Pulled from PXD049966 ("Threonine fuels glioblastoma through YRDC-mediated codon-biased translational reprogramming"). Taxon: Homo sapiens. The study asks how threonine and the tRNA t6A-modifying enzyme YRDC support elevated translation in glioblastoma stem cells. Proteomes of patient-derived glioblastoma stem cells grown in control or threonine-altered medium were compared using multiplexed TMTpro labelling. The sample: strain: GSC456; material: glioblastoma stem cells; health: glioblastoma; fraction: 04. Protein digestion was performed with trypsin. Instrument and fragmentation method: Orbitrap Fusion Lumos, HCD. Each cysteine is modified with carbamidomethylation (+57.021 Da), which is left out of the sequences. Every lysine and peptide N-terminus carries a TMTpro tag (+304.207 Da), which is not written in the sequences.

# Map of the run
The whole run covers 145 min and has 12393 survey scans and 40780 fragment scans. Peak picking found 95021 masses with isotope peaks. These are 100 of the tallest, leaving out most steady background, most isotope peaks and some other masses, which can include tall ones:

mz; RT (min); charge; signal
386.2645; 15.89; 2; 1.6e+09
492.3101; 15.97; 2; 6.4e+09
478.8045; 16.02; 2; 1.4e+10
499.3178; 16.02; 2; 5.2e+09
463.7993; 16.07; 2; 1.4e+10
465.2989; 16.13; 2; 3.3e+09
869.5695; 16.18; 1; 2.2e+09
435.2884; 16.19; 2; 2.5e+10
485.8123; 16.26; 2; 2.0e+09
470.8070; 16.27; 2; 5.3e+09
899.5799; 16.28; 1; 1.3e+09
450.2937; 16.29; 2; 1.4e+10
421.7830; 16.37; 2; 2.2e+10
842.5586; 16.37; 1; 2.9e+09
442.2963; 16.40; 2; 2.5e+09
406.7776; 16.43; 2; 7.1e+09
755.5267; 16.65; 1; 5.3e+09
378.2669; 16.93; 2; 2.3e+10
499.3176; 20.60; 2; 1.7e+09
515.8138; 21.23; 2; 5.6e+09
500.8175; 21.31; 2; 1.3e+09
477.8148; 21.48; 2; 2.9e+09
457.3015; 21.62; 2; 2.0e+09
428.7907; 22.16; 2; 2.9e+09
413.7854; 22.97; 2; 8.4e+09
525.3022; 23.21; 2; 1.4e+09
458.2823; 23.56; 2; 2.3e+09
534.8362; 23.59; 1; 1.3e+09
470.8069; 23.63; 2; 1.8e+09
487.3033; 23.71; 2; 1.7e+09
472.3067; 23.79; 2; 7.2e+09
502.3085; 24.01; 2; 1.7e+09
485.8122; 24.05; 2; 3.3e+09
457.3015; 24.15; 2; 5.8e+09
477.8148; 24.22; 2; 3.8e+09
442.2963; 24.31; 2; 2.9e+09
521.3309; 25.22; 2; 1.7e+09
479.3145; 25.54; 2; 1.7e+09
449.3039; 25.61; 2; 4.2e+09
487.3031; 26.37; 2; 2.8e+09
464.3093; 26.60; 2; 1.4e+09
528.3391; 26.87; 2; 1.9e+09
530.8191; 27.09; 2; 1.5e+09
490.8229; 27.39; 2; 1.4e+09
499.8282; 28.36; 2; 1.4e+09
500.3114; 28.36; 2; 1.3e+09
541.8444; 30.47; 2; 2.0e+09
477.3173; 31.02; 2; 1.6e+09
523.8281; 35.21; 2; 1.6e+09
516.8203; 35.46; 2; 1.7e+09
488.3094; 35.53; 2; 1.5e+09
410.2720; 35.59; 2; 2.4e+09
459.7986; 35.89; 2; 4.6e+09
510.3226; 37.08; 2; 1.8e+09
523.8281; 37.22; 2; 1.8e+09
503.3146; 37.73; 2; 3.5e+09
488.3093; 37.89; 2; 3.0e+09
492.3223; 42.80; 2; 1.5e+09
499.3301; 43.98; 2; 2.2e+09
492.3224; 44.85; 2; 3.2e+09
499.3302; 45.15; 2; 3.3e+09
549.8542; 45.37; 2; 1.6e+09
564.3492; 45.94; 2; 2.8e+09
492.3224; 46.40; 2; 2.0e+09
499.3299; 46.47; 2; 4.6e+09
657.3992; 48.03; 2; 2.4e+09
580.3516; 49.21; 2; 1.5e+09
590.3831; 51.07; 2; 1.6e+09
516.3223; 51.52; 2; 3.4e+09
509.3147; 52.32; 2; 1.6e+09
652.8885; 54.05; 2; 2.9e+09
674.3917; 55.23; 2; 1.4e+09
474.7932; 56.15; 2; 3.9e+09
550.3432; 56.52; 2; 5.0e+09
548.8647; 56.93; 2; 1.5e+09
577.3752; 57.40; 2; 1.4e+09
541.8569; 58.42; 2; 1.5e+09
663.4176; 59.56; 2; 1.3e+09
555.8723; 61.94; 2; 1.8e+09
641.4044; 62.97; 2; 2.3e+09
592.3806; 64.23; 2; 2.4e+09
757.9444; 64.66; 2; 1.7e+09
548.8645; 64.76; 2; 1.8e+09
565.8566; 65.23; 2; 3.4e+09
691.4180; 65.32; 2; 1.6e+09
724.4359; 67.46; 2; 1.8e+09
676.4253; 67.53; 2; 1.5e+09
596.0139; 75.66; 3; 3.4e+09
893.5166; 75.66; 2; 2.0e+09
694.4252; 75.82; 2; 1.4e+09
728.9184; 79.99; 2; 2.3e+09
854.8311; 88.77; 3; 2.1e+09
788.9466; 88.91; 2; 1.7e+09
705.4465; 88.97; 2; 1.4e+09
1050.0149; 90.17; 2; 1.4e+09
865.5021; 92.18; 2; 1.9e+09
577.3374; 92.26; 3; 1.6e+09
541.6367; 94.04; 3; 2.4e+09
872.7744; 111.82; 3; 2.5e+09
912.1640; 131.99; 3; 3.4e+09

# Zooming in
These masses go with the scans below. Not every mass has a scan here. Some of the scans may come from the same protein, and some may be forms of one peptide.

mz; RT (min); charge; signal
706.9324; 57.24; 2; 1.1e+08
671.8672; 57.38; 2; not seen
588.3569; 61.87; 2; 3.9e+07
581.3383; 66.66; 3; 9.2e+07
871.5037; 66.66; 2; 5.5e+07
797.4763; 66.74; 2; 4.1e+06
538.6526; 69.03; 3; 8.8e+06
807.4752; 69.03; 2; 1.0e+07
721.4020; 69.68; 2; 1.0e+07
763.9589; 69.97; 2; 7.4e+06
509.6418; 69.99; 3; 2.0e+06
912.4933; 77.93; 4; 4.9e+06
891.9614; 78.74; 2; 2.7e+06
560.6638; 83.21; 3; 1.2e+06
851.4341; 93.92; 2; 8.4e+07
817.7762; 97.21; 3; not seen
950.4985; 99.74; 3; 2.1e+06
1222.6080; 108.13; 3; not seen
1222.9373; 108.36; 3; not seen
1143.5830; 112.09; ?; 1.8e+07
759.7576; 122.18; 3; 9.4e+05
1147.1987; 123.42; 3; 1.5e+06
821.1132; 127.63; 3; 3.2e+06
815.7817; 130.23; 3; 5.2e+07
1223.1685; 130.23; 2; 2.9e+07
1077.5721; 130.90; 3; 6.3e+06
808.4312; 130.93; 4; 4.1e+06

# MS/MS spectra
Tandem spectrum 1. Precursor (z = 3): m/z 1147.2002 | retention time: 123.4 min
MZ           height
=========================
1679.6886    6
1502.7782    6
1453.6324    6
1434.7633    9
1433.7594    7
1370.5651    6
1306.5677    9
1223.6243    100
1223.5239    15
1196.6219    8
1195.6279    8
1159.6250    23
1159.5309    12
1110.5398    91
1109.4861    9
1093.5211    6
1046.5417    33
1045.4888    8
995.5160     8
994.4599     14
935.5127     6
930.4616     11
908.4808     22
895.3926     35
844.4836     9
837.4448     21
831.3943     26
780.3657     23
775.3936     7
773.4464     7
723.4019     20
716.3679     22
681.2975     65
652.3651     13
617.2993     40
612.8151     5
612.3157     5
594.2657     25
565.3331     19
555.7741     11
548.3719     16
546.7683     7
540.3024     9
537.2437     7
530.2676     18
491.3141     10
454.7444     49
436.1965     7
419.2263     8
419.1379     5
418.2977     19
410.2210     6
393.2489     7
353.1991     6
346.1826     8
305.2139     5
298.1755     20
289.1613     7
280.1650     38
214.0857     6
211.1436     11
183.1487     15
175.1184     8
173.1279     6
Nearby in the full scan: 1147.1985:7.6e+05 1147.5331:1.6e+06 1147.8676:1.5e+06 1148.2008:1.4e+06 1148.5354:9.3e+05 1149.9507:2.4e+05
Proposed sequence: LM[Oxidation]SANASDLPLSIECFMNDVDVSGTM[Dioxidation]NR (confidence 20%) or LM[Oxidation]SANASDLPLSIECFM[Dioxidation]NDVDVSGTMNR (confidence 15%) or other (confidence 65%)
Same sequence; the site is what is uncertain.
Protein: Heat shock 70 kDa protein 4 (HSPA4, P34932), if the peptide is right
Fragment assignments, assuming the first: y1+ (175.12), y2+ (289.16), y12+ (1370.57), b1+ (418.30), b2+ (565.33), b3+ (652.37), b4+ (723.40), b5+ (837.44), b6+ (908.48), b7+ (995.52), b8+ (1110.54), b9+ (1223.62), b11+ (1433.76), b5-CH4SO+ (773.45), b6-CH4SO+ (844.48), b8-CH4SO+ (1046.54), b8-NH3+ (1093.52), b9-CH4SO+ (1159.63), b12-H2O+ (1502.78), a9+ (1195.63), PLS-H2O internal (280.17), PLS internal (298.18), PLSIE internal (540.30), intact tag (305.21), a9+ 13C (1196.62), b11+ 13C (1434.76)

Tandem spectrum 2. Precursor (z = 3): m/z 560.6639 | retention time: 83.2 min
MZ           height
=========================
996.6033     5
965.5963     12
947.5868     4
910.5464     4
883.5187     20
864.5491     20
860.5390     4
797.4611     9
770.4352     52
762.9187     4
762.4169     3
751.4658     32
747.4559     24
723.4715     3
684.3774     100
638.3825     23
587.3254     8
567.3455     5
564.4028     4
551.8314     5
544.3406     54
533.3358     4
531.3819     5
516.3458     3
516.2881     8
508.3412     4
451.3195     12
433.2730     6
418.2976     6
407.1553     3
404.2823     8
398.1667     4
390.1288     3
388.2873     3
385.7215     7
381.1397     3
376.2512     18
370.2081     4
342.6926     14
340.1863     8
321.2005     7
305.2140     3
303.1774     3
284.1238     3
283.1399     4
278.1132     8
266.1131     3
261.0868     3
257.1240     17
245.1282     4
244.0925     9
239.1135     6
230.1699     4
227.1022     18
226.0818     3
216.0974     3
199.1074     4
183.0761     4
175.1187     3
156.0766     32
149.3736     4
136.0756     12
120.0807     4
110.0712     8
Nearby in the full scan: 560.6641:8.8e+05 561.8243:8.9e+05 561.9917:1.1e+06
Proposed sequence: APAPELLPANVAGR (confidence 99%)
Protein: tRNA-splicing endonuclease subunit Sen54 (TSEN54, Q7Z6J9)
Fragment assignments: y1+ (175.12), y3+ (303.18), y5+ (516.29), y6+ (587.33), y7+ (684.38), y7++ (342.69), y8+ (797.46), y9+ (910.55), b1+ (376.25), b3+ (544.34), b5+ (770.44), b6+ (883.52), b7+ (996.60), a3+ (516.35), PE-CO internal (199.11), PE internal (227.10), PAN internal (283.14), PEL internal (340.19), intact tag (305.21)

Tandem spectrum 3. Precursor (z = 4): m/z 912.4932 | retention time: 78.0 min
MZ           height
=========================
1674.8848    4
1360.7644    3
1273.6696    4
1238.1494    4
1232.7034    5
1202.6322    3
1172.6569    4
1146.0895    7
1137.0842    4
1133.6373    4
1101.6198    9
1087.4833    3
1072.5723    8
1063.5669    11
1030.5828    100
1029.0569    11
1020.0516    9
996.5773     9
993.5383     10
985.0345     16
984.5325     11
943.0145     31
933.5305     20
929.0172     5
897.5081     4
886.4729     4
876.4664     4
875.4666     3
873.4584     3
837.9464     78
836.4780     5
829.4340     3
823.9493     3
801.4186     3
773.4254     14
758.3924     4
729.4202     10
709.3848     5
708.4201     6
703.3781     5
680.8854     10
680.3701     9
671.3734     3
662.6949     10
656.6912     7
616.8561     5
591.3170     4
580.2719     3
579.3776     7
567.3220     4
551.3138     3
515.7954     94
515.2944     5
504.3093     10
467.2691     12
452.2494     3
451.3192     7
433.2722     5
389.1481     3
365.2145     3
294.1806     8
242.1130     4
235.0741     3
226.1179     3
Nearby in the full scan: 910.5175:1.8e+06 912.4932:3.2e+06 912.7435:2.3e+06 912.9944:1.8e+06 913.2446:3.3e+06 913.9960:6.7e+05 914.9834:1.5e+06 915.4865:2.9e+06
Proposed sequence: QAPQPAVHVQGQEPLTASM[Oxidation]LAAAPPQEQK (confidence 99%)
Protein: Polyadenylate-binding protein 4 (PABPC4, Q13310)
Fragment assignments: y1+ (451.32), y2+ (579.38), y3+ (708.42), y4+ (836.48), y5+ (933.53), y5++ (467.27), y6+ (1030.58), y6++ (515.80), y7+ (1101.62), y7++ (551.31), y8+ (1172.66), b1+ (433.27), b2+ (504.31), b4+ (729.42), b6+ (897.51), b7+ (996.58), b8+ (1133.64), b8++ (567.32), b9+ (1232.70), b9++ (616.86), b10+ (1360.76), b10++ (680.89), b12++ (773.43), b13+ (1674.88), b13++ (837.95), b14++ (886.47), b15++ (943.01), b16++ (993.54), b17++ (1029.06), b18++ (1072.57), b19++ (1146.09), b20++ (1202.63), b21++ (1238.15), b22++ (1273.67), y14-NH3++ (873.46), b13-NH3++ (829.43), b16-H2O++ (984.53), b17-H2O++ (1020.05), b18-H2O++ (1063.57), b19-H2O++ (1137.08), PQ internal (226.12), SM[Oxidation] internal (235.07), PPQEQ internal (580.27), b16-H2O++ 13C (985.03)

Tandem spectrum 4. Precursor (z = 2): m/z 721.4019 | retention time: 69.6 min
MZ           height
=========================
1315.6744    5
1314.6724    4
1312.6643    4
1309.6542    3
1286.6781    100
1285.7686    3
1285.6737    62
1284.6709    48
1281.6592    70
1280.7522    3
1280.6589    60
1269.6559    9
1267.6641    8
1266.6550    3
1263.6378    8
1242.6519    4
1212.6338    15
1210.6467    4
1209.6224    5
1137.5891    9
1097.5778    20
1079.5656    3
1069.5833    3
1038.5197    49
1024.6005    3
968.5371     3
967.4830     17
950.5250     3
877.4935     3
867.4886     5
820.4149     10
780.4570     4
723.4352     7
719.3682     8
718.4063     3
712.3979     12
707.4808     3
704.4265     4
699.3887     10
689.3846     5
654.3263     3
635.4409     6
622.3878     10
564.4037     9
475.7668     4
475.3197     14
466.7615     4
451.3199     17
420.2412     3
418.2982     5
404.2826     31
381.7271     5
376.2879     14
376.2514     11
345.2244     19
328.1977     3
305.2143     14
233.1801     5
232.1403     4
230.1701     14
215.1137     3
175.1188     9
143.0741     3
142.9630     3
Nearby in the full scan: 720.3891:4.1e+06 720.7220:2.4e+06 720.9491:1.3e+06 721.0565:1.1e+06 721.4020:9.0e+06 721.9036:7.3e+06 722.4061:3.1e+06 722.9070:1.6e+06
Proposed sequence: VAFTGSTEIGR (confidence 99%)
Protein: Aldehyde dehydrogenase, mitochondrial (ALDH2, P05091)
Fragment assignments: y1+ (175.12), y2+ (232.14), y3+ (345.22), y7+ (719.37), y8+ (820.41), y9+ (967.48), y10+ (1038.52), b1+ (404.28), b2+ (475.32), b3+ (622.39), b4+ (723.44), b5+ (780.46), b6+ (867.49), b7+ (968.54), b8+ (1097.58), y2-NH3+ (215.11), y3-NH3+ (328.20), b7-H2O+ (950.53), b8-H2O+ (1079.57), a1+ (376.29), a8+ (1069.58), precursor-H2O++ (712.40), intact tag (305.21)

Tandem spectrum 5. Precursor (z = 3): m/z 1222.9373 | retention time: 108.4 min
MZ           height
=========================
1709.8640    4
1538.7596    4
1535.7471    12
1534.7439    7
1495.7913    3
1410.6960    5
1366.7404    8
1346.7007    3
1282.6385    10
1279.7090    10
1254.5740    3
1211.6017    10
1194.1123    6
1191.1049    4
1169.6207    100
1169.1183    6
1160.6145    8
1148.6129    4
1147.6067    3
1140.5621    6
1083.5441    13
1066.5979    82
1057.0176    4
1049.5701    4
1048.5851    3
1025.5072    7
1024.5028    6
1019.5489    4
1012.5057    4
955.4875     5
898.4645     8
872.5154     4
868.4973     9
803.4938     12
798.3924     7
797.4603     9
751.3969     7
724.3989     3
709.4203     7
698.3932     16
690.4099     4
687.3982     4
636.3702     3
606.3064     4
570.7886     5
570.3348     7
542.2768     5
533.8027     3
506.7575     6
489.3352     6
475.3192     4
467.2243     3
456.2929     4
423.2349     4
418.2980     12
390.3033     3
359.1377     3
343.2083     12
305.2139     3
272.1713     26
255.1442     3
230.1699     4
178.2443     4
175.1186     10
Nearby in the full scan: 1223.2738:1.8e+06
Proposed sequence: LAM[Oxidation]DFGGAGAAQQGLTDSCQSGGVPTAVQNLAPR with an M+1 precursor (confidence 98%)
Protein: Polyadenylate-binding protein 4 (PABPC4, Q13310)
Fragment assignments: y1+ (175.12), y2+ (272.17), y3+ (343.21), y4+ (456.29), y5+ (570.33), y6+ (698.39), y7+ (797.46), y8+ (868.50), y10+ (1066.60), y10++ (533.80), y13+ (1279.71), y14+ (1366.74), b1+ (418.30), b2+ (489.34), b3+ (636.37), b4+ (751.40), b5+ (898.46), b6+ (955.49), b7+ (1012.51), b8+ (1083.54), b9+ (1140.56), b10+ (1211.60), b11+ (1282.64), b12+ (1410.70), b13+ (1538.76), y2-NH3+ (255.14), y10-H2O+ (1048.59), y10-NH3+ (1049.57), b4-CH4SO+ (687.40), b8-CH4SO+ (1019.55), b10-CH4SO+ (1147.61), b12-CH4SO+ (1346.70), a1+ (390.30), intact tag (305.21), b10-CH4SO+ 13C (1148.61)

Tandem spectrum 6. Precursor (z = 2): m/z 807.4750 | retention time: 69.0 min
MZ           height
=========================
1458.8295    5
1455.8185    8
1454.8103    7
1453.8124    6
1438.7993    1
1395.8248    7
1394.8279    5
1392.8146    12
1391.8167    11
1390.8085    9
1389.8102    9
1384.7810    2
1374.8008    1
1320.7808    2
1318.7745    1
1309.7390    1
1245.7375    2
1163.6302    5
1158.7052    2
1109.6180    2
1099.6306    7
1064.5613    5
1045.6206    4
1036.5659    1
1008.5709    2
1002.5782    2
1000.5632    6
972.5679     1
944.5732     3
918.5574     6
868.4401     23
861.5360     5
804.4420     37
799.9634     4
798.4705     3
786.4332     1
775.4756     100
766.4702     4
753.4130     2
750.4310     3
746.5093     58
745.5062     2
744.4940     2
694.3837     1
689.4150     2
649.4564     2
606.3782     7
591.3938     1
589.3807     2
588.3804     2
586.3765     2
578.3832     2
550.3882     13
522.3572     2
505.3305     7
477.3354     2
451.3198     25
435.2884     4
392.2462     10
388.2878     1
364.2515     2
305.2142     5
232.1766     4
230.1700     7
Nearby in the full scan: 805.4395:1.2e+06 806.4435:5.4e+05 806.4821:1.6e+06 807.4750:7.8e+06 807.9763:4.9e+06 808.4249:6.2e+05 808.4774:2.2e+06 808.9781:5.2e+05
Proposed sequence: SLTM[Oxidation]DPVVK (confidence 99%)
Protein: Heat shock 70 kDa protein 4 (HSPA4, P34932)
Fragment assignments: y1+ (451.32), y2+ (550.39), y3+ (649.46), y4+ (746.51), y5+ (861.54), y6+ (1008.57), y7+ (1109.62), b1+ (392.25), b2+ (505.33), b3+ (606.38), b4+ (753.41), b5+ (868.44), b7+ (1064.56), b8+ (1163.63), y6-CH4SO+ (944.57), y7-CH4SO+ (1045.62), y8-CH4SO+ (1158.71), b4-CH4SO+ (689.42), b5-CH4SO+ (804.44), b7-CH4SO+ (1000.56), b8-CH4SO+ (1099.63), a1+ (364.25), a2+ (477.34), a3+ (578.38), a7+ (1036.57), precursor-CH4SO++ (775.48), precursor-H2O++ (798.47), intact tag (305.21)

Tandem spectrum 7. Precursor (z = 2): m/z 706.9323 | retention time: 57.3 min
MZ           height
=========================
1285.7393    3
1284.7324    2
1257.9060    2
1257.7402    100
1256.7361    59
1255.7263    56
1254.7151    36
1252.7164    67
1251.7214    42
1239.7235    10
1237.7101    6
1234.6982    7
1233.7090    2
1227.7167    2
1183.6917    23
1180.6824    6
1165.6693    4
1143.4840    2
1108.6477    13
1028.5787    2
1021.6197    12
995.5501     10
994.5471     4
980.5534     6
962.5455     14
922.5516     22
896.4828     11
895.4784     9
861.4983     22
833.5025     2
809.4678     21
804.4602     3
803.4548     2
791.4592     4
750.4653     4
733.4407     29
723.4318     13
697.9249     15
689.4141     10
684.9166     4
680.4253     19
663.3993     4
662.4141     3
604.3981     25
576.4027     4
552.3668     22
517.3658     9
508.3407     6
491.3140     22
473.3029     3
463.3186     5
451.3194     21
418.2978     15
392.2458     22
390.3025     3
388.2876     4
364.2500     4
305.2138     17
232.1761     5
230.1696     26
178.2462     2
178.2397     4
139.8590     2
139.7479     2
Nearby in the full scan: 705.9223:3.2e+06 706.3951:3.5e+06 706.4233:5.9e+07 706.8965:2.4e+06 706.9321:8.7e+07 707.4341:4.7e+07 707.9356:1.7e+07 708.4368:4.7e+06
Proposed sequence: SVLEQTK (confidence 99%)
Protein: Heat shock 70 kDa protein 4 (HSPA4, P34932)
Fragment assignments: y1+ (451.32), y2+ (552.37), y3+ (680.43), y4+ (809.47), y5+ (922.55), y6+ (1021.62), b1+ (392.25), b2+ (491.31), b3+ (604.40), b4+ (733.44), b5+ (861.50), b6+ (962.55), y3-H2O+ (662.41), y3-NH3+ (663.40), y4-H2O+ (791.46), b2-H2O+ (473.30), a1+ (364.25), a2+ (463.32), a3+ (576.40), a5+ (833.50), precursor-H2O++ (697.92), intact tag (305.21)

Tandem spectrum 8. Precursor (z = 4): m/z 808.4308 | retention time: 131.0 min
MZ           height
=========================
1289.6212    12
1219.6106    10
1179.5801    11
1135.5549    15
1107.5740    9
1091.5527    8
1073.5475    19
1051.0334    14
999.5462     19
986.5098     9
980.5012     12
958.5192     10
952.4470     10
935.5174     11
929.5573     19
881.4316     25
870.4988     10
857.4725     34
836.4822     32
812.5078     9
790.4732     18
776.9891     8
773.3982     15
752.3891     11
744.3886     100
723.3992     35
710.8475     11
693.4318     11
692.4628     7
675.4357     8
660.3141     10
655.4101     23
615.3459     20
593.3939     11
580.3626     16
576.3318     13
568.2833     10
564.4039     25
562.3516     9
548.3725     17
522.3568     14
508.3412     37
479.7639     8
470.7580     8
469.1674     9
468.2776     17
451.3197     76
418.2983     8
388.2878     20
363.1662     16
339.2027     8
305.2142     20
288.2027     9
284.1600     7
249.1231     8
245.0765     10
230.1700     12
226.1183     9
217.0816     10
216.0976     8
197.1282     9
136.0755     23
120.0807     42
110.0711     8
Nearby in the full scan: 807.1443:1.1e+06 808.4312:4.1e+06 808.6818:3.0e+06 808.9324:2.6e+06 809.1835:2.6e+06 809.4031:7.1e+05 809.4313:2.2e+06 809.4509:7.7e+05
Proposed sequence: NFGEEVDDESLKELFSQFGK (confidence 99%)
Protein: Polyadenylate-binding protein 4 (PABPC4, Q13310)
Fragment assignments: y1+ (451.32), y2+ (508.34), y3+ (655.41), y5+ (870.50), b4+ (752.39), b5+ (881.43), b6+ (980.50), b12++ (986.51), b13++ (1051.03), b14++ (1107.57), FSQ internal (363.17), LKE internal (675.44), Imm-F (120.08), intact tag (305.21)

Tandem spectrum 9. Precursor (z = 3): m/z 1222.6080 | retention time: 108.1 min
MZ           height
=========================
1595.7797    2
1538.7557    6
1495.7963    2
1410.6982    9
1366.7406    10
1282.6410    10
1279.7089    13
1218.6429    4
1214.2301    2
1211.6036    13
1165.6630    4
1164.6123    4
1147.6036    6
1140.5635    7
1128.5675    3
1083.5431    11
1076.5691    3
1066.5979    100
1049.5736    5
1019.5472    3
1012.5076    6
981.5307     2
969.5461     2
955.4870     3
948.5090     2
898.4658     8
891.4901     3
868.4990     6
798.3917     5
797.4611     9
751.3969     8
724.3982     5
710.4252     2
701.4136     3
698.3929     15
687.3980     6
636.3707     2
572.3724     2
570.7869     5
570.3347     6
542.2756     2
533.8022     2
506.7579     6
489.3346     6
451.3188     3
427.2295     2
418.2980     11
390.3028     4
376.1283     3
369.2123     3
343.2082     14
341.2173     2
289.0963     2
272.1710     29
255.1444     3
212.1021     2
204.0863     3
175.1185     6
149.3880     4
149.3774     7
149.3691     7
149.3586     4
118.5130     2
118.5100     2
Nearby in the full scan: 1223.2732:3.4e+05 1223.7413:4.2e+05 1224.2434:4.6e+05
Proposed sequence: LAM[Oxidation]DFGGAGAAQQGLTDSCQSGGVPTAVQNLAPR (confidence 99%)
Protein: Polyadenylate-binding protein 4 (PABPC4, Q13310)
Fragment assignments: y1+ (175.12), y2+ (272.17), y3+ (343.21), y5+ (570.33), y6+ (698.39), y7+ (797.46), y8+ (868.50), y9+ (969.55), y10+ (1066.60), y10++ (533.80), y11+ (1165.66), y13+ (1279.71), y14+ (1366.74), b1+ (418.30), b2+ (489.33), b3+ (636.37), b4+ (751.40), b5+ (898.47), b6+ (955.49), b7+ (1012.51), b8+ (1083.54), b9+ (1140.56), b10+ (1211.60), b11+ (1282.64), b12+ (1410.70), b13+ (1538.76), b14+ (1595.78), y2-NH3+ (255.14), y10-NH3+ (1049.57), b3-CH4SO+ (572.37), b4-CH4SO+ (687.40), b6-CH4SO+ (891.49), b7-CH4SO+ (948.51), b8-CH4SO+ (1019.55), b9-CH4SO+ (1076.57), b10-CH4SO+ (1147.60), b11-CH4SO+ (1218.64), a1+ (390.30), CQ internal (289.10), VPTA internal (369.21), SCQ internal (376.13), QQGL internal (427.23)

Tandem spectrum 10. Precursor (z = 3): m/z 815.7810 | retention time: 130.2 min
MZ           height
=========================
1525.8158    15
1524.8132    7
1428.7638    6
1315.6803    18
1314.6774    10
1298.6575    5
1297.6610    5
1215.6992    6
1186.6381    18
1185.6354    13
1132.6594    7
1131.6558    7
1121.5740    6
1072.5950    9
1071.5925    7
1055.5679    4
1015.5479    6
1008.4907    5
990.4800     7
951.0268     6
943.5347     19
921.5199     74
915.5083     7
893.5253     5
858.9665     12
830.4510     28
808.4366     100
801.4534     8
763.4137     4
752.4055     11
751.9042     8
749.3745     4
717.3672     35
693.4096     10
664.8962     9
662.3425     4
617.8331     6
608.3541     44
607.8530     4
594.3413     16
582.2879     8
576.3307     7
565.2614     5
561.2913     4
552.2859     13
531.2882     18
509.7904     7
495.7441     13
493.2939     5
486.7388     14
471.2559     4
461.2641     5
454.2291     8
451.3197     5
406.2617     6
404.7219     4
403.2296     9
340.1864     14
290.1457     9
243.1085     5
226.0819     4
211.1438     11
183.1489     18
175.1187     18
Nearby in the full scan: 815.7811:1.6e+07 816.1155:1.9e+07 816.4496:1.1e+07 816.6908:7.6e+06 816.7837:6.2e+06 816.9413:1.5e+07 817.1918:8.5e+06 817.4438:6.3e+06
Proposed sequence: TSTVDLPIENQLLWQIDR (confidence 99%)
Protein: Heat shock 70 kDa protein 4 (HSPA4, P34932)
Fragment assignments: y1+ (175.12), y2+ (290.15), y3+ (403.23), y4+ (531.29), y5+ (717.37), y6+ (830.45), y7+ (943.53), y8+ (1071.59), y9+ (1185.64), y10+ (1314.68), y12+ (1524.81), b1+ (406.26), b2+ (493.29), b3+ (594.34), b4+ (693.41), b5+ (808.44), b6+ (921.52), b8+ (1131.66), y10-NH3+ (1297.66), b3-H2O+ (576.33), a6+ (893.53), LP-CO internal (183.15), LP internal (211.14), NQ internal (243.11), PIE internal (340.19), PIEN internal (454.23), PIENQ internal (582.29), b8+ 13C (1132.66), y9+ 13C (1186.64), y10-NH3+ 13C (1298.66)

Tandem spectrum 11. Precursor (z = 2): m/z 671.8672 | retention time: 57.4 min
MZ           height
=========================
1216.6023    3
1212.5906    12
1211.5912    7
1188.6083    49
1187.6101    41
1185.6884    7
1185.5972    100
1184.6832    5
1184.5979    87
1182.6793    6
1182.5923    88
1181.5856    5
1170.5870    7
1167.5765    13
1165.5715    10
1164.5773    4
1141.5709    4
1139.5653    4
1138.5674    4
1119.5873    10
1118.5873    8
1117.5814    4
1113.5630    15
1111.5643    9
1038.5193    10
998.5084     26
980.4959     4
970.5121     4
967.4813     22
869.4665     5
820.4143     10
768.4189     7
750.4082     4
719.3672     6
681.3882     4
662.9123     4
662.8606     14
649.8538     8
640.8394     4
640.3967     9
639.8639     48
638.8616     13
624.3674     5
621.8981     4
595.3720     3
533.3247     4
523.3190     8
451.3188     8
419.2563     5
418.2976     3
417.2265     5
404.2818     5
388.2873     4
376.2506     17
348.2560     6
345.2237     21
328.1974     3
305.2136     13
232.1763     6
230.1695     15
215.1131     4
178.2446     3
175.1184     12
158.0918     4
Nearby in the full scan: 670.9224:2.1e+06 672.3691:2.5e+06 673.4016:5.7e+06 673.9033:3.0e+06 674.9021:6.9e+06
Against scan 4, this peptide measures about 99.07 Da lighter. Recurring here: scan 4's y1+, y3+, y7+, y8+ and y9+. Shifted by that mass: scan 4's b2+ to 376.25 (b1+ here), b3+ to 523.32 (b2+ here), b4+ to 624.37 (b3+ here), b5+ to 681.39 (b4+ here), b6+ to 768.42 (b5+ here).
Proposed sequence: AFTGSTEIGR (confidence 99%)
Protein: Aldehyde dehydrogenase, mitochondrial (ALDH2, P05091)
Fragment assignments: y1+ (175.12), y3+ (345.22), y7+ (719.37), y8+ (820.41), y9+ (967.48), b1+ (376.25), b2+ (523.32), b3+ (624.37), b4+ (681.39), b5+ (768.42), b6+ (869.47), b7+ (998.51), y1-NH3+ (158.09), y2-NH3+ (215.11), y3-NH3+ (328.20), b5-H2O+ (750.41), b7-H2O+ (980.50), a1+ (348.26), a7+ (970.51), precursor-H2O++ (662.86), intact tag (305.21)

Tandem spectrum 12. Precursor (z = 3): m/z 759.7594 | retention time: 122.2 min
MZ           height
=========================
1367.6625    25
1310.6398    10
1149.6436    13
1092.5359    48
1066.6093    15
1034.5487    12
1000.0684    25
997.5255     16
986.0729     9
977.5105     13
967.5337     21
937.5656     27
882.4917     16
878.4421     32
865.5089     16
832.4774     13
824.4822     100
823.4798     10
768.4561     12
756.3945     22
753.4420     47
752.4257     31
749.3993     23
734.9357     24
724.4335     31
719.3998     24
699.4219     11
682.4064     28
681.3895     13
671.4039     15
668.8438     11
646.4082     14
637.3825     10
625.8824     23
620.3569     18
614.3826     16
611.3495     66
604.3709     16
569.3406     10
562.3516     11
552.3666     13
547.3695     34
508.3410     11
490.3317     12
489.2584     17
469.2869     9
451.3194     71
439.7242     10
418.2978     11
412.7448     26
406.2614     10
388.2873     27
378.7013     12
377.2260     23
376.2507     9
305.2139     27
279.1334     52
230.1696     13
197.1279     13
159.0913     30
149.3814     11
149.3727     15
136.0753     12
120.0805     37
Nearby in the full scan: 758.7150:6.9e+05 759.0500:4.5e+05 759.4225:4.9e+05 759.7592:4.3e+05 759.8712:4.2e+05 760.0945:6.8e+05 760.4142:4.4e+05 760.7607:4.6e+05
Proposed sequence: TYLAALETLDNGKPY (confidence 99%)
Protein: Aldehyde dehydrogenase, mitochondrial (ALDH2, P05091)
Fragment assignments: y2+ (279.13), y4+ (768.46), y5+ (882.49), y6+ (997.53), b1+ (406.26), b3+ (682.41), b4+ (753.44), b5+ (824.48), b6+ (937.57), b7+ (1066.61), b13++ (1000.07), b8-H2O+ (1149.64), NGK internal (604.37), DNGK internal (719.40), Imm-Y (136.08), intact tag (305.21)

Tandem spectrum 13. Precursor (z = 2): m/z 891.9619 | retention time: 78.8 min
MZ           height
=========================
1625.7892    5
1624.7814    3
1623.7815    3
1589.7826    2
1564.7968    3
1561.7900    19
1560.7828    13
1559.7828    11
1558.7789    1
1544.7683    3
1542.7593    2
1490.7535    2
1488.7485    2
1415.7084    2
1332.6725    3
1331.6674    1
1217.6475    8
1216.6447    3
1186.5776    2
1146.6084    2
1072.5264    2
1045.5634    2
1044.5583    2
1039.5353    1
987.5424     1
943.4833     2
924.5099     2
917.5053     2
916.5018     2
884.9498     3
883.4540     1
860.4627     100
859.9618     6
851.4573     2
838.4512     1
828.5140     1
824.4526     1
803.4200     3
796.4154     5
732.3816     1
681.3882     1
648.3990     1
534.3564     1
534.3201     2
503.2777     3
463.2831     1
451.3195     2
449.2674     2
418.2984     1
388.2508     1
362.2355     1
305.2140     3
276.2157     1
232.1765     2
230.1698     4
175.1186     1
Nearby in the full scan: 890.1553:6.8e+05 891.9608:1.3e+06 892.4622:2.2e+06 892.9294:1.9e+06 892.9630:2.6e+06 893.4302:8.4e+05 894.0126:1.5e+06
Proposed sequence: M[Oxidation]DATQIAGLNCLR (confidence 90%)
Protein: Heat shock 70 kDa protein 4 (HSPA4, P34932)
Fragment assignments: y1+ (175.12), y6+ (732.38), y7+ (803.42), y8+ (916.50), y9+ (1044.56), y11+ (1216.64), y12+ (1331.67), b2-CH4SO+ (503.28), b7-CH4SO+ (987.54), precursor-CH4SO++ (859.96), precursor-NH3++ (883.45), intact tag (305.21), y8+ 13C (917.51), y9+ 13C (1045.56)

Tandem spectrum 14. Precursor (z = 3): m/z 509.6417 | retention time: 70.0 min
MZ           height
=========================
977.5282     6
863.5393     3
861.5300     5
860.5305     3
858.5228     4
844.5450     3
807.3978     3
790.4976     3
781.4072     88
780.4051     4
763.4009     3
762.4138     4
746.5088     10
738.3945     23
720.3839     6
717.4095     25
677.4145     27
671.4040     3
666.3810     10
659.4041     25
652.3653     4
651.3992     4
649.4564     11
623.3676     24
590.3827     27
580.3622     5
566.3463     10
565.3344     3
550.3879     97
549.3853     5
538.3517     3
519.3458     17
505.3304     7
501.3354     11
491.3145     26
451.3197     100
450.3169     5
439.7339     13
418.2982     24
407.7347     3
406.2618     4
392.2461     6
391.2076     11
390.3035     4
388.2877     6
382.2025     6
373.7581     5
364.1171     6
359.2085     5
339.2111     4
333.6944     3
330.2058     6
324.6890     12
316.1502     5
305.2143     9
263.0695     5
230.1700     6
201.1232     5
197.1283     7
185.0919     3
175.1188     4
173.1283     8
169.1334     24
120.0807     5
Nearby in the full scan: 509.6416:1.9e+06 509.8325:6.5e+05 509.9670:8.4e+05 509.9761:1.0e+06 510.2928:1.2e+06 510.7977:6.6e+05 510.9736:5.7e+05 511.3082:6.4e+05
Against scan 6, the neutral mass is about 87.03 Da lighter. Recurring here: that scan's y1+, y2+, y3+, y4+ and y5+. Moved by the same mass: scan 6's b2+ to 418.30 (b1+ here), b3+ to 519.35 (b2+ here), b4+ to 666.38 (b3+ here), b5+ to 781.41 (b4+ here), b7+ to 977.53 (b6+ here).
Proposed sequence: LTM[Oxidation]DPVVK (confidence 99%)
Protein: Heat shock 70 kDa protein 4 (HSPA4, P34932)
Fragment assignments: y1+ (451.32), y2+ (550.39), y3+ (649.46), y4+ (746.51), y4++ (373.76), y5+ (861.53), b1+ (418.30), b2+ (519.35), b3+ (666.38), b4+ (781.41), b6+ (977.53), b2-H2O+ (501.34), b4-CH4SO+ (717.41), b4-H2O+ (763.40), a1+ (390.30), PV-CO internal (169.13), PV internal (197.13), M[Oxidation]D internal (263.07), TM[Oxidation]D internal (364.12), intact tag (305.21)

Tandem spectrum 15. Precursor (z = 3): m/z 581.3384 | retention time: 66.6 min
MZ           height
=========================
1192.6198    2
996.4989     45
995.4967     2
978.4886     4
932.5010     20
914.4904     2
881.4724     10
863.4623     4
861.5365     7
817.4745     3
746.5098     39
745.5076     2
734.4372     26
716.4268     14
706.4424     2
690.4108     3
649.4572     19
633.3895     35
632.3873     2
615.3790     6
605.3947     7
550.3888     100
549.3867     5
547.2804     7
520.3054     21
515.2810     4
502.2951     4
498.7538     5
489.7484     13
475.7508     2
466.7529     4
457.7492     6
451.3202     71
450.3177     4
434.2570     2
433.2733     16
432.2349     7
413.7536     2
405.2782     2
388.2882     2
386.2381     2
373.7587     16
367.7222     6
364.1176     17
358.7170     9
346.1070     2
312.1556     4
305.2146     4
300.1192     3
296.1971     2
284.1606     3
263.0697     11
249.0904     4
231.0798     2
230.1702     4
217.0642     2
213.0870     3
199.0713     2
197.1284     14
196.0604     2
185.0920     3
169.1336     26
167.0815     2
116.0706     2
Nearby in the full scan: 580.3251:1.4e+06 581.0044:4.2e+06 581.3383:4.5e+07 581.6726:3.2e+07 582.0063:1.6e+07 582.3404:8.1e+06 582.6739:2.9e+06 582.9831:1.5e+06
Against scan 6, this peptide measures about 128.06 Da heavier. Shared peaks include scan 6's y1+, y2+, y3+, y4+ and y5+. Moved by the same mass: scan 6's b1+ to 520.31 (b2+ here), b2+ to 633.39 (b3+ here), b3+ to 734.44 (b4+ here), b4+ to 881.47 (b5+ here), b5+ to 996.50 (b6+ here).
Proposed sequence: QSLTM[Oxidation]DPVVK (confidence 99%)
Protein: Heat shock 70 kDa protein 4 (HSPA4, P34932)
Fragment assignments: y1+ (451.32), y2+ (550.39), y3+ (649.46), y4+ (746.51), y4++ (373.76), y5+ (861.54), b1+ (433.27), b2+ (520.31), b3+ (633.39), b4+ (734.44), b5+ (881.47), b6+ (996.50), b8+ (1192.62), b2-H2O+ (502.30), b3-H2O+ (615.38), b4-H2O+ (716.43), b5-CH4SO+ (817.47), b5-H2O+ (863.46), b6-CH4SO+ (932.50), b6-H2O+ (978.49), a1+ (405.28), a3+ (605.39), a4+ (706.44), PV-CO internal (169.13), DP-CO internal (185.09), PV internal (197.13), DP internal (213.09), TM[Oxidation]-H2O internal (231.08), TM[Oxidation] internal (249.09), M[Oxidation]D internal (263.07), PVV internal (296.20), DPV internal (312.16), TM[Oxidation]D-H2O internal (346.11), TM[Oxidation]D internal (364.12), intact tag (305.21)

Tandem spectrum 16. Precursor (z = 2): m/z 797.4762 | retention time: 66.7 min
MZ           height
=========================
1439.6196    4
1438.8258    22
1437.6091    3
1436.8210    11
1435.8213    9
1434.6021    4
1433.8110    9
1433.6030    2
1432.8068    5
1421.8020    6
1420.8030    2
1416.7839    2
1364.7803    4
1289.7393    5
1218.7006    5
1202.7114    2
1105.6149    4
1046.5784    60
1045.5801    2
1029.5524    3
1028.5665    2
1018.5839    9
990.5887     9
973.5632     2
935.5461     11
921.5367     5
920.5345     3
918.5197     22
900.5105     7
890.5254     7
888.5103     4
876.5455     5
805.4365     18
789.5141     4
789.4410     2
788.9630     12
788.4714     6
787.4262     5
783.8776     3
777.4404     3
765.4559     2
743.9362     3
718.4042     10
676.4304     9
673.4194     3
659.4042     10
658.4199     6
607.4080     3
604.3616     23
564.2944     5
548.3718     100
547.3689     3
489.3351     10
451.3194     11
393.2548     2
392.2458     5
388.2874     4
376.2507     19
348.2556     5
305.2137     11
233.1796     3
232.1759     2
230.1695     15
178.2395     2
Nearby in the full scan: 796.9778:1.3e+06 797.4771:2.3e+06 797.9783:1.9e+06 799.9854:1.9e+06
Proposed sequence: ALDNSLQPK (confidence 99%)
Protein: tRNA-splicing endonuclease subunit Sen54 (TSEN54, Q7Z6J9)
Fragment assignments: y1+ (451.32), y2+ (548.37), y3+ (676.43), y4+ (789.51), y5+ (876.55), y6+ (990.59), y7+ (1105.61), y8+ (1218.70), b1+ (376.25), b2+ (489.34), b3+ (604.36), b4+ (718.40), b5+ (805.44), b6+ (918.52), b7+ (1046.58), y3-H2O+ (658.42), y3-NH3+ (659.40), y6-NH3+ (973.56), b5-H2O+ (787.43), b6-H2O+ (900.51), b7-H2O+ (1028.57), b7-NH3+ (1029.55), a1+ (348.26), a5+ (777.44), a6+ (890.53), a7+ (1018.58), precursor-H2O++ (788.47), precursor-NH3++ (788.96), intact tag (305.21)

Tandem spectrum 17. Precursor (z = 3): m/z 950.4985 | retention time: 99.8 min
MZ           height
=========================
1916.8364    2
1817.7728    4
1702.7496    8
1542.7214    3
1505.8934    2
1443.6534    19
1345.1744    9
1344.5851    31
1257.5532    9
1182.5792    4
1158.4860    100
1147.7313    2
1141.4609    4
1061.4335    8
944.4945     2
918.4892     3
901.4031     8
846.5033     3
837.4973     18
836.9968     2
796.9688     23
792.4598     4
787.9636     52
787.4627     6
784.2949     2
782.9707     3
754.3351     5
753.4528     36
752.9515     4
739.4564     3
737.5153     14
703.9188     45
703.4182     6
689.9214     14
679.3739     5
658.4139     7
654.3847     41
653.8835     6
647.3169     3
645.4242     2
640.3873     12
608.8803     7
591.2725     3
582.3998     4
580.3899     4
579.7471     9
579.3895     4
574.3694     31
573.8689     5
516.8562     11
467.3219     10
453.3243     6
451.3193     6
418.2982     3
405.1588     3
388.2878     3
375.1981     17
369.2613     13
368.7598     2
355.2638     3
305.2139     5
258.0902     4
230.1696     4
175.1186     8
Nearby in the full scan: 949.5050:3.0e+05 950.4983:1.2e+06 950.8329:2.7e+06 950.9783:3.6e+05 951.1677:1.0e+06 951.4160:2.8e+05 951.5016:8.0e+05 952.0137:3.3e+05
Proposed sequence: KPVVDCVVSVPCFYTDAER (confidence 99%)
Protein: Heat shock 70 kDa protein 4 (HSPA4, P34932)
Fragment assignments: y1+ (175.12), y3+ (375.20), y5+ (591.27), y6+ (754.34), y7+ (901.40), y8+ (1061.43), y9+ (1158.49), y9++ (579.75), y10+ (1257.55), y11+ (1344.59), y12+ (1443.65), y13+ (1542.72), y14+ (1702.75), y15+ (1817.77), y16+ (1916.84), b1+ (737.52), b1++ (369.26), b3++ (467.32), b4++ (516.86), b5+ (1147.73), b5++ (574.37), b6++ (654.38), b7++ (703.92), b8+ (1505.89), b8++ (753.45), b9++ (796.97), b10++ (846.50), y9-NH3+ (1141.46), b9-H2O++ (787.96), b10-H2O++ (837.50), precursor-H2O+++ (944.49), PC internal (258.09), PCF internal (405.16), PCFYTD internal (784.29), intact tag (305.21)

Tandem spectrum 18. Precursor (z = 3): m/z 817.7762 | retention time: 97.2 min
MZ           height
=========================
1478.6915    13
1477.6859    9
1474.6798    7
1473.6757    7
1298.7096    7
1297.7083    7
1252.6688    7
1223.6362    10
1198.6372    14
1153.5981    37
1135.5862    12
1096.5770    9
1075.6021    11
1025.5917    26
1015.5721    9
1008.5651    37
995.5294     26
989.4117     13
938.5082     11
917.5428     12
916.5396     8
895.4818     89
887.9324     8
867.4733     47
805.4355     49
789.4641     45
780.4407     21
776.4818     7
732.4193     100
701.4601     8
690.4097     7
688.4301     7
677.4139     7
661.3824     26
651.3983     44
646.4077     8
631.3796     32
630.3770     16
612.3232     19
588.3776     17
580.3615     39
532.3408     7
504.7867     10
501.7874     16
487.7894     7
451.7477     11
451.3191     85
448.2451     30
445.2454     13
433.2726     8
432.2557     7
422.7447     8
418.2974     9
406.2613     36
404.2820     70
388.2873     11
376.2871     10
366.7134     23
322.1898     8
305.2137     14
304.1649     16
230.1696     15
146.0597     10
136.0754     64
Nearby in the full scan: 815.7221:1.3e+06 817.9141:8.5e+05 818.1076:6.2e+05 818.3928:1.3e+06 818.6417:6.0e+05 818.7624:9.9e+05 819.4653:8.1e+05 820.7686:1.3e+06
Proposed sequence: TGNLDPLSCISTADLHK with an M+1 precursor (confidence 99%)
Protein: Mediator of RNA polymerase II transcription subunit 13 (MED13, Q9UHV7)
Fragment assignments: y1+ (451.32), y2+ (588.38), y3+ (701.46), y7+ (1075.60), b1+ (406.26), b4+ (690.41), b5+ (805.44), b7+ (1015.57), intact tag (305.21)

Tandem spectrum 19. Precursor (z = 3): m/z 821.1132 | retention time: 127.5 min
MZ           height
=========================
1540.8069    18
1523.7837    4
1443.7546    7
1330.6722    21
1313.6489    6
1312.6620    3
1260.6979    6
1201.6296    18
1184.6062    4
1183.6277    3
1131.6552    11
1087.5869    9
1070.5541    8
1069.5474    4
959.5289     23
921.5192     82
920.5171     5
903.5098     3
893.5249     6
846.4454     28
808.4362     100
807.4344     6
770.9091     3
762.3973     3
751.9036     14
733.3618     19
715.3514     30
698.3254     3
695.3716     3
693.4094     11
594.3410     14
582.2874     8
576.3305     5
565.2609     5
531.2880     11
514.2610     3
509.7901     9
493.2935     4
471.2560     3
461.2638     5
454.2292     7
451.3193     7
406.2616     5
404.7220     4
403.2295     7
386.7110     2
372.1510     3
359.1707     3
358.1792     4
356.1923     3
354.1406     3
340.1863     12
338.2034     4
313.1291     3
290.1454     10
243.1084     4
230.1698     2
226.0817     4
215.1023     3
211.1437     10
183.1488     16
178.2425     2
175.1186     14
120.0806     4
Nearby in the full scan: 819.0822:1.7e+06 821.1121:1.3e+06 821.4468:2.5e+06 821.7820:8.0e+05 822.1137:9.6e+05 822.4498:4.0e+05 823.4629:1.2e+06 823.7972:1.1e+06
Against scan 10, the neutral mass is about 16.00 Da heavier. Shared peaks include that scan's b4+, b5+, b6+, b8+, y1+, y2+, y3+ and y4+. Moved by the same mass: that scan's y5+ to 733.36, y6+ to 846.45, y7+ to 959.53, y8+ to 1087.59, y9+ to 1201.63.
Proposed sequence: TSTVDLPIENQLLW[Oxidation]QIDR (confidence 90%)
Protein: Heat shock 70 kDa protein 4 (HSPA4, P34932)
Fragment assignments: y1+ (175.12), y2+ (290.15), y3+ (403.23), y4+ (531.29), y5+ (733.36), y6+ (846.45), y7+ (959.53), y8+ (1087.59), y9+ (1201.63), y10+ (1330.67), y11+ (1443.75), y12+ (1540.81), y12++ (770.91), b1+ (406.26), b2+ (493.29), b3+ (594.34), b4+ (693.41), b5+ (808.44), b6+ (921.52), b8+ (1131.66), b9+ (1260.70), y4-NH3+ (514.26), y5-H2O+ (715.35), y5-H2O++ (358.18), y8-NH3+ (1070.55), y9-H2O+ (1183.63), y9-NH3+ (1184.61), y10-H2O+ (1312.66), y10-NH3+ (1313.65), y12-NH3+ (1523.78), y12-NH3++ (762.40), b3-H2O+ (576.33), b6-H2O+ (903.51), a6+ (893.52), LP-CO internal (183.15), LP internal (211.14), VD internal (215.10), NQ internal (243.11), PIE internal (340.19), ENQ-H2O internal (354.14), NQL internal (356.19), ENQ internal (372.15), PIEN internal (454.23), PIENQ internal (582.29), PIENQL internal (695.37)

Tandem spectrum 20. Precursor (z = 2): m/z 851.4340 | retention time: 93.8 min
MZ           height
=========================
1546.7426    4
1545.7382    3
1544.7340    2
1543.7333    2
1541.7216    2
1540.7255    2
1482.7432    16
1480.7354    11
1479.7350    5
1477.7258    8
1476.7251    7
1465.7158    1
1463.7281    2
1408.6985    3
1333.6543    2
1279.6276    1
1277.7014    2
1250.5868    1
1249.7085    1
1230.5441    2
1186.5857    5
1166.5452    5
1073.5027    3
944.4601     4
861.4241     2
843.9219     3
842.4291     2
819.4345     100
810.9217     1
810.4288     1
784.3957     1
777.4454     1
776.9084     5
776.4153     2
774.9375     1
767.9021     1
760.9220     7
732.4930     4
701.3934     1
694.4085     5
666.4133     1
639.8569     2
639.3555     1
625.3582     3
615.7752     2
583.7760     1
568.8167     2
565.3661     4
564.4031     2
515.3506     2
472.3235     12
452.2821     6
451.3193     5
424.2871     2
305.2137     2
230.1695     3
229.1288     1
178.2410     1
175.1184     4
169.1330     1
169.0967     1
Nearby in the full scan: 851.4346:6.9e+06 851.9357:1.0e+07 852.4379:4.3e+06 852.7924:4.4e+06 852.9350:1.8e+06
Proposed sequence: FLEM[Oxidation]CNDLLAR (confidence 99%)
Protein: Heat shock 70 kDa protein 4 (HSPA4, P34932)
Fragment assignments: y1+ (175.12), y4+ (472.32), y6+ (701.39), y7+ (861.42), y10+ (1250.59), b1+ (452.28), b2+ (565.37), b3+ (694.41), b7+ (1230.54), y2-NH3+ (229.13), y8-CH4SO+ (944.46), y9-CH4SO+ (1073.50), y10-CH4SO+ (1186.59), b4-CH4SO+ (777.45), b7-CH4SO+ (1166.55), b8-CH4SO+ (1279.63), a1+ (424.29), a3+ (666.41), precursor-CH4SO++ (819.43), precursor-H2O++ (842.43), intact tag (305.21)

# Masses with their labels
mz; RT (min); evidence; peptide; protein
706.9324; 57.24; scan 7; SVLEQTK; HSPA4
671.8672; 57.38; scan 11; AFTGSTEIGR; ALDH2
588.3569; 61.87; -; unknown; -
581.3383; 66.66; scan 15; QSLTM[Oxidation]DPVVK; HSPA4
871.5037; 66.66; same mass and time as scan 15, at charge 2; QSLTM[Oxidation]DPVVK; HSPA4
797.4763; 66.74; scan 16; ALDNSLQPK; TSEN54
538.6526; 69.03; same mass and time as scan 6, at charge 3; SLTM[Oxidation]DPVVK; HSPA4
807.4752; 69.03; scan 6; SLTM[Oxidation]DPVVK; HSPA4
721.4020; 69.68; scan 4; VAFTGSTEIGR; ALDH2
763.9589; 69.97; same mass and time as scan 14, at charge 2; LTM[Oxidation]DPVVK; HSPA4
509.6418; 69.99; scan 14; LTM[Oxidation]DPVVK; HSPA4
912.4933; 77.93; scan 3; QAPQPAVHVQGQEPLTASM[Oxidation]LAAAPPQEQK; PABPC4
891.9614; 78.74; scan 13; M[Oxidation]DATQIAGLNCLR; HSPA4
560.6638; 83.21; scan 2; APAPELLPANVAGR; TSEN54
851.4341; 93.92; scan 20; FLEM[Oxidation]CNDLLAR; HSPA4
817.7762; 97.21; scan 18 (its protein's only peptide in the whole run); TGNLDPLSCISTADLHK with an M+1 precursor; MED13 (rests on one peptide)
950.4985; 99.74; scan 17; KPVVDCVVSVPCFYTDAER; HSPA4
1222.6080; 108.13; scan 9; LAM[Oxidation]DFGGAGAAQQGLTDSCQSGGVPTAVQNLAPR; PABPC4
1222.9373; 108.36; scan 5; LAM[Oxidation]DFGGAGAAQQGLTDSCQSGGVPTAVQNLAPR with an M+1 precursor; PABPC4
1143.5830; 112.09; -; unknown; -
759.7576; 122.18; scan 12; TYLAALETLDNGKPY; ALDH2
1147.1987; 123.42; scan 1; LM[Oxidation]SANASDLPLSIECFMNDVDVSGTM[Dioxidation]NR (only a guess); HSPA4, if the peptide is right
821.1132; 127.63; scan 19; TSTVDLPIENQLLW[Oxidation]QIDR; HSPA4
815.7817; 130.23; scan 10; TSTVDLPIENQLLWQIDR; HSPA4
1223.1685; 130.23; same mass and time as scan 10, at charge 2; TSTVDLPIENQLLWQIDR; HSPA4
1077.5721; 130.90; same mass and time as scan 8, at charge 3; NFGEEVDDESLKELFSQFGK; PABPC4
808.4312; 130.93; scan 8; NFGEEVDDESLKELFSQFGK; PABPC4

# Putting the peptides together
- Scans 2 and 16: 2 peptides of tRNA-splicing endonuclease subunit Sen54 (TSEN54, Q7Z6J9). These scans cover residues 216-224 and 317-330 of its 526 residues.
- Scans 3, 5, 8 and 9: 3 peptides of Polyadenylate-binding protein 4 (PABPC4, Q13310). These scans cover residues 197-216, 476-509 and 540-568 of its 644 residues.
- Scans 4, 11 and 12: 3 peptides of Aldehyde dehydrogenase, mitochondrial (ALDH2, P05091). These scans cover residues 117-131 and 258-268 of its 517 residues.
- Scans 6, 7, 10, 13, 14, 15, 17, 19 and 20: 8 peptides of Heat shock 70 kDa protein 4 (HSPA4, P34932). These scans cover residues 135-153, 157-169, 306-316, 323-329, 574-591 and 755-764 of its 840 residues. Scan 1 may belong here too.